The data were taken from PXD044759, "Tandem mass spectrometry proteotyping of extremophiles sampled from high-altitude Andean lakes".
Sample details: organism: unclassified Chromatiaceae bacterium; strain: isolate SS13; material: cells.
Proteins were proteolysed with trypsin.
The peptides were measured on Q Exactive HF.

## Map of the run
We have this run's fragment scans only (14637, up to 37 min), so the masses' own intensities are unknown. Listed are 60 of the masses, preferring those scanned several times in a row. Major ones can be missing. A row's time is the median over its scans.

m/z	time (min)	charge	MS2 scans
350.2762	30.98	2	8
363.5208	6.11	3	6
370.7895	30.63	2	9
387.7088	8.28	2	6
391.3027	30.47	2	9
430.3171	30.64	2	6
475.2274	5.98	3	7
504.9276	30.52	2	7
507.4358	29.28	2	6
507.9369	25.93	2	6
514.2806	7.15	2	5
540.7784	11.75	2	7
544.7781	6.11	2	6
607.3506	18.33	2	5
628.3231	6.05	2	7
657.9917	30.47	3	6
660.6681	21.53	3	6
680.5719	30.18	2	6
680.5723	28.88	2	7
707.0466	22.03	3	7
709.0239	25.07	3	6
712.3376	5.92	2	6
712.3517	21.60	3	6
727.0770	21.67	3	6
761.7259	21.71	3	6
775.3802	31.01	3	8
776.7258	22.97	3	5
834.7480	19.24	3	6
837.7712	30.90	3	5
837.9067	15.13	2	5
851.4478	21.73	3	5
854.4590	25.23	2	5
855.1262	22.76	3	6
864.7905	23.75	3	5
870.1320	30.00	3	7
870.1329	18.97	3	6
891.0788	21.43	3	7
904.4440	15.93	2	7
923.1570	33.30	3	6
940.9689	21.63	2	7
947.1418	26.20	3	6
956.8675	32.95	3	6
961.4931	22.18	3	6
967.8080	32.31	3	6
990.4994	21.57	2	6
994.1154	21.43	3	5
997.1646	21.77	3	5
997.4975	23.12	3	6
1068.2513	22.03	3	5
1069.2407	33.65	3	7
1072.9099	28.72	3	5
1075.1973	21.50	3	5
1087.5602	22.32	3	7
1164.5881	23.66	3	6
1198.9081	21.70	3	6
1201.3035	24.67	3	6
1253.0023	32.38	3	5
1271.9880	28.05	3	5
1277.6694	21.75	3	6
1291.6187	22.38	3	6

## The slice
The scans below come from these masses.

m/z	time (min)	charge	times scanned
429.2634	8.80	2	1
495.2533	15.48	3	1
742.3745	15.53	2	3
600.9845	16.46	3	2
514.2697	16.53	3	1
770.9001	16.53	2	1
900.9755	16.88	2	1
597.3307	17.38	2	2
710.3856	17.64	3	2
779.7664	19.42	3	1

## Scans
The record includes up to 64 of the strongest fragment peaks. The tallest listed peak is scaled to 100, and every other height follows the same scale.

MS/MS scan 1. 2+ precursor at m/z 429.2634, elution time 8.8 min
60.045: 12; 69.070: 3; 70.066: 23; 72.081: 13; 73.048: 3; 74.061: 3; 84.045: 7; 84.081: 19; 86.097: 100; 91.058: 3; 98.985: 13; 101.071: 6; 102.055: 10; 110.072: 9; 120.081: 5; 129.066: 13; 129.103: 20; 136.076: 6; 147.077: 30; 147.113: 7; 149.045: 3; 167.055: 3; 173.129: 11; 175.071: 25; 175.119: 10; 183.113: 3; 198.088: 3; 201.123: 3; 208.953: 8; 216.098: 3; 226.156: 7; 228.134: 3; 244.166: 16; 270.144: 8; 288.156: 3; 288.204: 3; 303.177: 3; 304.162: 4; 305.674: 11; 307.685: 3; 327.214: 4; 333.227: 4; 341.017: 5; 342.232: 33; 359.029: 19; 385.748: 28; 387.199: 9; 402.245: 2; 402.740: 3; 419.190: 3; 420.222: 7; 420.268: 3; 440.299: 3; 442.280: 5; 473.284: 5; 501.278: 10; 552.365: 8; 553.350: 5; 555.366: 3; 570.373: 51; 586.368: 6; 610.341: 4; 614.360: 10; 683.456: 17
Fragment annotation:
y1: 147.113
y2: 244.166
y5: 570.373
y6: 683.456
y6(2+): 342.232
y7(2+): 385.748
b2: 175.071
b3: 288.156
b5: 501.278
b6: 614.360
b6(2+): 307.685
y1-H2O: 129.103
y2-H2O: 226.156
y5-NH3: 553.350
b3-H2O: 270.144
a1: 60.045
a2: 147.077
a5: 473.284
a6: 586.368
int SI-CO: 173.129
int SI-H2O: 183.113
int SI: 201.123
int IGR: 327.214
int IGRL: 440.299
imm. P: 70.066
imm. K-NH3: 84.081
imm. L/I: 86.097
Candidate peptides: {"SSIGRLPK": "very high, 99%"}

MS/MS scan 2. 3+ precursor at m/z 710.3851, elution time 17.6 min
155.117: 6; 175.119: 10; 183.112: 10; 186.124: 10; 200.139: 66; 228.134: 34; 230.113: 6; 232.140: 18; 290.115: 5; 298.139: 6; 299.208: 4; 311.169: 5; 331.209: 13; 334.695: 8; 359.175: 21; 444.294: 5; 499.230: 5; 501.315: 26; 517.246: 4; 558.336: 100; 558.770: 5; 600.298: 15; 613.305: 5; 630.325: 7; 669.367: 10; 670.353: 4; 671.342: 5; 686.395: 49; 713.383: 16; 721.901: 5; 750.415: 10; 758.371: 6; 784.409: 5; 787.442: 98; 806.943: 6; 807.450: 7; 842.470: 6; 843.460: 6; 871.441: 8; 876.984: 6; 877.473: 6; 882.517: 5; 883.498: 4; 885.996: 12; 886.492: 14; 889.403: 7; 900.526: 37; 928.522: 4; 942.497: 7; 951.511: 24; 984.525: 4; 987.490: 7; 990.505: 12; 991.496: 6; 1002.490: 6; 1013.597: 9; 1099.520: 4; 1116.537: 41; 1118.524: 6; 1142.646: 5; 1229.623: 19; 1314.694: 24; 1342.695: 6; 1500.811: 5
Fragment annotation:
y1: 175.119
y2: 232.140
y9: 900.526
y10: 1013.597
y11: 1142.646
y13: 1314.694
y14(2+): 721.901
y15(2+): 750.415
y16(2+): 806.943
y17(2+): 842.470
y19(2+): 951.511
b2: 228.134
b5: 517.246
b6: 630.325
b10: 987.490
b11: 1116.537
b11(2+): 558.770
b12: 1229.623
y9-H2O: 882.517
y9-NH3: 883.498
y14-NH3(2+): 713.383
y19-H2O(2+): 942.497
b3-CH4SO: 311.169
b5-H2O: 499.230
b6-NH3: 613.305
b11-NH3: 1099.520
a2: 200.139
int GK: 186.124
int TQ: 230.113
int M[Oxidation]AA: 290.115
int LGK: 299.208
y16(2+)+i: 807.450
Candidate peptides: {"NLM[Oxidation]AALGKGDELVTQGGLIGR": "moderate, 65%", "NLM[Oxidation]AALGKGDEVLTQGGLIGR": "very low, 10%"}
These differ by one swap of neighbours.

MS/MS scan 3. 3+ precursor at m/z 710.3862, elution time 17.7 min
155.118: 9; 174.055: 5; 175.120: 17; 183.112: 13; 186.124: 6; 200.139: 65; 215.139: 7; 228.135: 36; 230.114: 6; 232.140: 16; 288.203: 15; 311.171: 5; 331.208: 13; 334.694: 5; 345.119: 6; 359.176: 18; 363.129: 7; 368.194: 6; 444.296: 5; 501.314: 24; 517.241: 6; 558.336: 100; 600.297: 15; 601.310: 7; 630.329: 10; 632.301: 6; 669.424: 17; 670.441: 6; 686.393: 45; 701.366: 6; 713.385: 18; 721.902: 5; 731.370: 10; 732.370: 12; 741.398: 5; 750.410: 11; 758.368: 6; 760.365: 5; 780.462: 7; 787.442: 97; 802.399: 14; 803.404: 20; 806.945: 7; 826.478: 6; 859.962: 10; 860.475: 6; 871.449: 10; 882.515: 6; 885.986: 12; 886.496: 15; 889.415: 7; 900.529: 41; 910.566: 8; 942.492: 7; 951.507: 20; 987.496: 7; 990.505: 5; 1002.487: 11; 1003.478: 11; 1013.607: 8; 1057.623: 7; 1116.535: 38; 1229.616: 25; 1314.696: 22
Fragment annotation:
y1: 175.120
y2: 232.140
y9: 900.529
y10: 1013.607
y13: 1314.696
y14(2+): 721.902
y15(2+): 750.410
y16(2+): 806.945
y19(2+): 951.507
b2: 228.135
b5: 517.241
b6: 630.329
b10: 987.496
b11: 1116.535
b12: 1229.616
y9-H2O: 882.515
y14-NH3(2+): 713.385
y15-H2O(2+): 741.398
y19-H2O(2+): 942.492
b3-CH4SO: 311.171
a2: 200.139
Candidate peptides: {"NLM[Oxidation]AALGKGDELVTQGGLIGR": "low, 55%", "NLM[Oxidation]AALGKGDEVLTQGGLIGR": "very low, 20%"}
These differ by one swap of neighbours.

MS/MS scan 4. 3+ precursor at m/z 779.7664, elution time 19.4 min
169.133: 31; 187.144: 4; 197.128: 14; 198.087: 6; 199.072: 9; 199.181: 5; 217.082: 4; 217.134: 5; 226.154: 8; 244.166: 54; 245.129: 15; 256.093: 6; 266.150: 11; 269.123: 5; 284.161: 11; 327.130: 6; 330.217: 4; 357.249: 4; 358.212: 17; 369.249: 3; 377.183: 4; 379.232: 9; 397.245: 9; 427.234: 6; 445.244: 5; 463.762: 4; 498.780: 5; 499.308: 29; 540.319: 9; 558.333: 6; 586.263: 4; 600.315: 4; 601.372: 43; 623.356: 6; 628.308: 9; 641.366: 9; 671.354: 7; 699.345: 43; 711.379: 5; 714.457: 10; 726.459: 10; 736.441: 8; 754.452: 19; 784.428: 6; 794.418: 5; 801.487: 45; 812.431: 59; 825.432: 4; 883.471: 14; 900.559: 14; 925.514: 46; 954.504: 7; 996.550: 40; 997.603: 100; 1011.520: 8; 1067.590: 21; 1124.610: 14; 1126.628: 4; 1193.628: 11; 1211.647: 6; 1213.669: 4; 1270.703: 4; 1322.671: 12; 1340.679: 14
Fragment annotation:
y2: 244.166
y3: 357.249
y5: 601.372
y6: 714.457
y7: 801.487
y8: 900.559
y9: 997.603
y9(2+): 499.308
y12: 1270.703
b5: 628.308
b6: 699.345
b7: 812.431
b8: 925.514
b9: 996.550
b9(2+): 498.780
b10: 1067.590
b11: 1124.610
b12: 1211.647
b13: 1340.679
y2-H2O: 226.154
b2-H2O: 197.128
b7-H2O: 794.418
b12-H2O: 1193.628
b13-H2O: 1322.671
a2: 187.144
a5: 600.315
a6: 671.354
int SE-H2O: 199.072
int SE: 217.082
int PF-CO: 217.134
int PF: 245.129
int PVS-H2O: 266.150
int PVS: 284.161
int LPF: 358.212
int AIIA: 369.249
int PVSL: 397.245
int SLPF: 445.244
int PVSLPF: 641.366
Candidate peptides: {"ITFEHAIIAAGSEPVSLPFIPK": "very high, 99%"}

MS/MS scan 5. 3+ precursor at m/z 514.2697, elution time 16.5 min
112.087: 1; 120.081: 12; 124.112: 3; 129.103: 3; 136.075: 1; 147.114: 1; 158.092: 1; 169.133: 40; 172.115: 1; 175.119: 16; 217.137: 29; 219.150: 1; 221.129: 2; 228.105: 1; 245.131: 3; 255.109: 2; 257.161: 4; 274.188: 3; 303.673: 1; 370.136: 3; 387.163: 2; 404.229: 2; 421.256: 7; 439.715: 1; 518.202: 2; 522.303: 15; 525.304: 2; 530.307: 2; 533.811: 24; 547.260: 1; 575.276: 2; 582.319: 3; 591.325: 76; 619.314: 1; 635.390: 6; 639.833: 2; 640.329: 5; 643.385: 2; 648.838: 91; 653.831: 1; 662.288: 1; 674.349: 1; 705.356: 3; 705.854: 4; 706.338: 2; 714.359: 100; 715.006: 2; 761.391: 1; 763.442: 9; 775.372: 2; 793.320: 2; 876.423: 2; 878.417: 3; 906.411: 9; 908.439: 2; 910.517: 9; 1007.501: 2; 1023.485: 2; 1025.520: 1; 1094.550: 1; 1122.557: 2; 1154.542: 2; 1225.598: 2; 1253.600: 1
Fragment annotation:
y1: 175.119
y2: 274.188
y3: 421.256
y4: 522.303
y5: 635.390
y7: 763.442
y8: 910.517
y9(2+): 533.811
y10(2+): 591.325
y11(2+): 648.838
y12(2+): 714.359
b2: 245.131
b8: 906.411
y1-NH3: 158.092
y2-NH3: 257.161
y3-NH3: 404.229
y10-H2O(2+): 582.319
y11-H2O(2+): 639.833
y11-NH3(2+): 640.329
y12-H2O(2+): 705.356
a2: 217.137
a8: 878.417
int DDR: 387.163
int MDDR: 518.202
imm. R-NH3: 112.087
imm. F: 120.081
y12-H2O(2+)+i: 705.854
Candidate peptides: {"IMDDRFGALTFVR": "very high, 99%"}

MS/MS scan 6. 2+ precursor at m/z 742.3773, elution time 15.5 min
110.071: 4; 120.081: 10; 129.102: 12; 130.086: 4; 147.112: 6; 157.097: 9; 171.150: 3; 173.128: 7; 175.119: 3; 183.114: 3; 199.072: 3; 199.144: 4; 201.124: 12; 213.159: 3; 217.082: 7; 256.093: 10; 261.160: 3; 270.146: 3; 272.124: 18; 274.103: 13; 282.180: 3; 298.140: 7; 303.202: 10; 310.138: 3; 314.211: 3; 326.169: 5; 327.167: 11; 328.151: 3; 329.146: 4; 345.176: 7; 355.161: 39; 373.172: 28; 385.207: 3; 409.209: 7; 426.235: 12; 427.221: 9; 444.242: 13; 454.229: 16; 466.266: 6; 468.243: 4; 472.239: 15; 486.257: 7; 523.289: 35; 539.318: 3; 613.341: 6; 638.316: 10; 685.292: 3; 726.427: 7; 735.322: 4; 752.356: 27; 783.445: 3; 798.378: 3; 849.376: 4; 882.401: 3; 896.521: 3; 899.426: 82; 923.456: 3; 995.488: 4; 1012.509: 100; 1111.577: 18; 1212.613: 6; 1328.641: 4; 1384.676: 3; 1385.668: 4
Fragment annotation:
y1: 147.112
y3: 303.202
y4: 466.266
y5: 523.289
y6: 638.316
y7: 752.356
y8: 899.426
y9: 1012.509
y10: 1111.577
y13: 1384.676
b2: 157.097
b3: 272.124
b4: 373.172
b5: 472.239
y1-NH3: 130.086
y8-NH3: 882.401
y9-NH3: 995.488
b4-H2O: 355.161
b5-H2O: 454.229
a2: 129.102
a4: 345.176
a5: 444.242
int TV-CO: 173.128
int TV-H2O: 183.114
int DT-H2O: 199.072
int TV: 201.124
int VI: 213.159
int DT: 217.082
int GDT-H2O: 256.093
int IF: 261.160
int GDT: 274.103
imm. F: 120.081
y13+i: 1385.668
Candidate peptides: {"VGDTVIFNDGYGVK": "very high, 99%"}

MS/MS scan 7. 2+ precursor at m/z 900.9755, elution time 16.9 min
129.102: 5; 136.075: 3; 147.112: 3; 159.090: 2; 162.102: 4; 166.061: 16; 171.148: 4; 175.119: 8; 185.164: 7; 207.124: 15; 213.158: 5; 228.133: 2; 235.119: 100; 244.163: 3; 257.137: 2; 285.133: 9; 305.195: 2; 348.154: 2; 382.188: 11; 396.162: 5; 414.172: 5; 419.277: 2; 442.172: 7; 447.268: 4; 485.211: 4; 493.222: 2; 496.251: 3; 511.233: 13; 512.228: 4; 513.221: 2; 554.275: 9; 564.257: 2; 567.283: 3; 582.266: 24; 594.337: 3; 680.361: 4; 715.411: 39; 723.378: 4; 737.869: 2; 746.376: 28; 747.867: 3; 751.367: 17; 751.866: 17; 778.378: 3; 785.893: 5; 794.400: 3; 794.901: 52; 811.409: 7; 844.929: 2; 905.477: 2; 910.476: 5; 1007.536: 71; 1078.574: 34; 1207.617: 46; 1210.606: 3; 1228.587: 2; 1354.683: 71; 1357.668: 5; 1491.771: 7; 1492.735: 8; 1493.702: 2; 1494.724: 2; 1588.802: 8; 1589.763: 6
Fragment annotation:
y1: 175.119
y4: 496.251
y5: 567.283
y6: 680.361
y7: 811.409
y8: 910.476
y9: 1007.536
y10: 1078.574
y11: 1207.617
y12: 1354.683
y13(2+): 746.376
y14: 1588.802
y14(2+): 794.901
b2: 213.158
b4: 447.268
b5: 594.337
b6: 723.378
y7-NH3: 794.400
y13-NH3(2+): 737.869
y14-H2O(2+): 785.893
a2: 185.164
a4: 419.277
int PH-CO: 207.124
int PH: 235.119
int HF: 285.133
int FEA: 348.154
int PHF: 382.188
int HFEA: 485.211
int PHFE: 511.233
int PHFEA: 582.266
imm. Y: 136.075
Candidate peptides: {"LVPHFEAPVMLAYSAR": "very high, 99%"}

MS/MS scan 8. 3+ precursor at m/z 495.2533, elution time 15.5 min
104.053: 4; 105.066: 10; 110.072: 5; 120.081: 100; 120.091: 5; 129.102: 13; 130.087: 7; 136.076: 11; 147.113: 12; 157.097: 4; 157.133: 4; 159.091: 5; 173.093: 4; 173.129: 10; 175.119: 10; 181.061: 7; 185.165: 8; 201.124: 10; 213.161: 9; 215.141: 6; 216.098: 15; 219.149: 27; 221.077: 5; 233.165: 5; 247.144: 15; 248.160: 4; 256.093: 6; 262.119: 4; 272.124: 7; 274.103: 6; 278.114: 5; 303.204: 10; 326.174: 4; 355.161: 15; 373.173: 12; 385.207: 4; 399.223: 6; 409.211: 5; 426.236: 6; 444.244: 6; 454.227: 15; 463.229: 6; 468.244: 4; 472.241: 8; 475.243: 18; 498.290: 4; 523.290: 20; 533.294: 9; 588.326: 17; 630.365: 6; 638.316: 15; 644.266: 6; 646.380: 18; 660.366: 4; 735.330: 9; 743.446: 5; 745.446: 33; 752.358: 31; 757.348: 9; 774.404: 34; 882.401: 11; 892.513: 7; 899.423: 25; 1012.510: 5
Same neutral mass as scan 6, in a different charge state and at about the same time. Recurring here: scan 6's b5, y1, y3, y5, y6, y7, y8 and y9.
Fragment annotation:
y1: 147.113
y3: 303.204
y5: 523.290
y6: 638.316
y7: 752.358
y8: 899.423
y9: 1012.510
b2: 157.097
b3: 272.124
b4: 373.173
b5: 472.241
y1-NH3: 130.087
y7-NH3: 735.330
y8-NH3: 882.401
b4-H2O: 355.161
b5-H2O: 454.227
a2: 129.102
a5: 444.244
int TV-CO: 173.129
int VI-CO: 185.165
int TV: 201.124
int VI: 213.161
int GDT-H2O: 256.093
int FN: 262.119
int GDT: 274.103
int GYG: 278.114
imm. F: 120.081
imm. Y: 136.076
Candidate peptides: {"VGDTVIFNDGYGVK": "very high, 99%"}

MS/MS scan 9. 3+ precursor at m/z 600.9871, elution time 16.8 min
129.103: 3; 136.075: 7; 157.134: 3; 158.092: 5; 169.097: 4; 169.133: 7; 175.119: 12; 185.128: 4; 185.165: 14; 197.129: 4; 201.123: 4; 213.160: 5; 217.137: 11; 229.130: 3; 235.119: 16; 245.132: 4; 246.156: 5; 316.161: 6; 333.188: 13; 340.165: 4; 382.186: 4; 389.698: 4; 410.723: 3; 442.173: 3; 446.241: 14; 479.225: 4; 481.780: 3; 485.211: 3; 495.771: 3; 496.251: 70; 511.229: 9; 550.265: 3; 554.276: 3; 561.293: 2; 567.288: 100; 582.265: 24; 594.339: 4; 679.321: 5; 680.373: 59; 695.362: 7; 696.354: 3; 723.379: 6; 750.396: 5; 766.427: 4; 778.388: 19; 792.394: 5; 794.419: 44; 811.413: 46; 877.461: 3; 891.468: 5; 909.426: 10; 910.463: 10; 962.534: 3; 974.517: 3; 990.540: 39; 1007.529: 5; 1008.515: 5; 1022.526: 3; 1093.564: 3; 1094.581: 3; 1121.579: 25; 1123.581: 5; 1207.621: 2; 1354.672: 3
The same neutral mass as scan 7, in a different charge state and at about the same time. The peaks in common include scan 7's y1, y4, y5, y6, y7, y9, y11 and y12.
Fragment annotation:
y1: 175.119
y2: 246.156
y3: 333.188
y4: 496.251
y5: 567.288
y6: 680.373
y7: 811.413
y9: 1007.529
y11: 1207.621
y12: 1354.672
b2: 213.160
b5: 594.339
b6: 723.379
b7: 794.419
b8: 891.468
b8(2+): 446.241
b9: 990.540
b9(2+): 495.771
b10: 1121.579
b10(2+): 561.293
y1-NH3: 158.092
y2-NH3: 229.130
y3-NH3: 316.161
y4-NH3: 479.225
y5-NH3: 550.265
a2: 185.165
a7: 766.427
int LA-CO: 157.134
int AP: 169.097
int VP-CO: 169.133
int LA: 185.128
int VP: 197.129
int ML-CO: 217.137
int PH: 235.119
int ML: 245.132
int PHF: 382.186
int HFEA: 485.211
int PHFE: 511.229
int PHFEA: 582.265
int PHFEAP: 679.321
imm. Y: 136.075
Candidate peptides: {"LVPHFEAPVMLAYSAR": "very high, 99%"}

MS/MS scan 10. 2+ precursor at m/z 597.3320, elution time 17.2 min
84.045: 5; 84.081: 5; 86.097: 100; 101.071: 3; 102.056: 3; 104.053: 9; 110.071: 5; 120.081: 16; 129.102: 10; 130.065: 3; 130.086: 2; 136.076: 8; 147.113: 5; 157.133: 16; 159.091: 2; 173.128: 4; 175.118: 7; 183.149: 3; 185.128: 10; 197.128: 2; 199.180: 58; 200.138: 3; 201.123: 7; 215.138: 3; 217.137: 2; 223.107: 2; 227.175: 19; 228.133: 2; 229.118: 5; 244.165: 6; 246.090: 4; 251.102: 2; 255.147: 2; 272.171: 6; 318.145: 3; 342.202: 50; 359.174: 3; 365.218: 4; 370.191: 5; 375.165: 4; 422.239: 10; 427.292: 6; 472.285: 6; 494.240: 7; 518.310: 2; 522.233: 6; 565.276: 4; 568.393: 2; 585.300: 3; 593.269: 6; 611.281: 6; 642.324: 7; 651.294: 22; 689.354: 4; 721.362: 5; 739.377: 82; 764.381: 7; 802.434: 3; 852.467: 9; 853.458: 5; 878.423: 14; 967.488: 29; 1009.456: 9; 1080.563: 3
Fragment annotation:
y1: 147.113
y3: 365.218
y4: 422.239
y5: 585.300
y6: 642.324
y7: 739.377
y7(2+): 370.191
y8: 852.467
y9: 967.488
y10: 1080.563
b2: 227.175
b3: 342.202
y1-H2O: 129.102
y1-NH3: 130.086
y2-H2O: 200.138
y2-NH3: 201.123
a2: 199.180
int ID: 229.118
int PGY: 318.145
int PGYG: 375.165
int PGYGF: 522.233
int PGYGFA: 593.269
imm. K-NH3: 84.081
imm. L/I: 86.097
imm. F: 120.081
imm. Y: 136.076
Candidate peptides: {"LIDLPGYGFAK": "very high, 99%"}

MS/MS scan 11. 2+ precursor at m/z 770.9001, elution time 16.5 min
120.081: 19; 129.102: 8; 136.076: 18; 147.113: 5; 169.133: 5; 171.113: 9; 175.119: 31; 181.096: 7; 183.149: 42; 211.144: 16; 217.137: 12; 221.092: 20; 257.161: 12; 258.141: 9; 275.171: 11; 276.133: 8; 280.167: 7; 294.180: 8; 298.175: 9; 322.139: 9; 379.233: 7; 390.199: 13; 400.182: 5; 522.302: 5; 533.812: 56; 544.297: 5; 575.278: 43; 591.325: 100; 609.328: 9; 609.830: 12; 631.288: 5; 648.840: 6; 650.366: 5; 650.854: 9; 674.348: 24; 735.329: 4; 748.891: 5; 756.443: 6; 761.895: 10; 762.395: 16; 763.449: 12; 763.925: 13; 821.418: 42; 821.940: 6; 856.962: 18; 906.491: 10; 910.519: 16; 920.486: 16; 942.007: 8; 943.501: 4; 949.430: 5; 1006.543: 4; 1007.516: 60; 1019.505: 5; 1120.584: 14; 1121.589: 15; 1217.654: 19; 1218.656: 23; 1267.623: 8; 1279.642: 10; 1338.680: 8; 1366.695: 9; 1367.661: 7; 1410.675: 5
Same neutral mass as scan 5, at another charge and at about the same time. Shared peaks include scan 5's y1, y4, y7, y8, y9(2+), y10(2+) and y11(2+).
Fragment annotation:
y1: 175.119
y4: 522.302
y7: 763.449
y8: 910.519
y9(2+): 533.812
y10(2+): 591.325
y11(2+): 648.840
b5: 631.288
b9: 1019.505
b11: 1267.623
b12: 1366.695
y2-NH3: 257.161
y11-NH3: 1279.642
y12-NH3: 1410.675
a2: 217.137
prec-H2O(2+): 761.895
prec-NH3(2+): 762.395
int FGA: 276.133
imm. F: 120.081
Candidate peptides: {"IMDDRFGALTFVR": "very high, 99%"}

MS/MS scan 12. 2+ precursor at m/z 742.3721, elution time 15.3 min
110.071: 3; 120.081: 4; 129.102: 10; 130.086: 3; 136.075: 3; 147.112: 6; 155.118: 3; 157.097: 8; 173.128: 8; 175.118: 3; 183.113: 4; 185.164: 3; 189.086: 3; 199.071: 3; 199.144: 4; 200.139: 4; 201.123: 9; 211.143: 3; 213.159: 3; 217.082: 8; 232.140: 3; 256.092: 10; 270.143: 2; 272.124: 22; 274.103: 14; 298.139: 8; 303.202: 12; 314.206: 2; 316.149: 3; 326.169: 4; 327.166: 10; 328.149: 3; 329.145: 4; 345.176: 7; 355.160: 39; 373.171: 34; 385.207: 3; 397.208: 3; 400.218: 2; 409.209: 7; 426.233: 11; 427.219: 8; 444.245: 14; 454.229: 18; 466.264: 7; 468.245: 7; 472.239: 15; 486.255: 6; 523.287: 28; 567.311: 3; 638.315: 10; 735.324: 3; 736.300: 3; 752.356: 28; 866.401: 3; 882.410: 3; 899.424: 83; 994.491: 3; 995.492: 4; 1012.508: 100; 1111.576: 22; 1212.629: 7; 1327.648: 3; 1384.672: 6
The same neutral mass as scan 8, in a different charge state and at about the same time. Recurring here: that scan's b5, y1, y3, y5, y6, y7, y8 and y9.
Fragment annotation:
y1: 147.112
y3: 303.202
y4: 466.264
y5: 523.287
y6: 638.315
y7: 752.356
y8: 899.424
y9: 1012.508
y10: 1111.576
y11: 1212.629
y12: 1327.648
y13: 1384.672
b2: 157.097
b3: 272.124
b4: 373.171
b5: 472.239
y1-NH3: 130.086
y7-NH3: 735.324
y9-H2O: 994.491
b4-H2O: 355.160
b5-H2O: 454.229
b6-H2O: 567.311
a2: 129.102
a4: 345.176
a5: 444.245
int TV-CO: 173.128
int TV-H2O: 183.113
int VI-CO: 185.164
int DT-CO: 189.086
int DT-H2O: 199.071
int TV: 201.123
int VI: 213.159
int DT: 217.082
int GDT-H2O: 256.092
int GDT: 274.103
int DTV-H2O: 298.139
int TVI: 314.206
int DTV: 316.149
imm. F: 120.081
imm. Y: 136.075
Candidate peptides: {"VGDTVIFNDGYGVK": "very high, 99%"}

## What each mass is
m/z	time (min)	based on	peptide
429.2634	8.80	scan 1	SSIGRLPK
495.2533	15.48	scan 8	VGDTVIFNDGYGVK
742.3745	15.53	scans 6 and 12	VGDTVIFNDGYGVK
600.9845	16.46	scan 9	LVPHFEAPVMLAYSAR
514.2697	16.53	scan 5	IMDDRFGALTFVR
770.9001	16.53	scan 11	IMDDRFGALTFVR
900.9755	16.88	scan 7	LVPHFEAPVMLAYSAR
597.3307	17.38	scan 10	LIDLPGYGFAK
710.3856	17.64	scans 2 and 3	NLM[Oxidation]AALGKGDELVTQGGLIGR (uncertain)
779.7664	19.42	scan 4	ITFEHAIIAAGSEPVSLPFIPK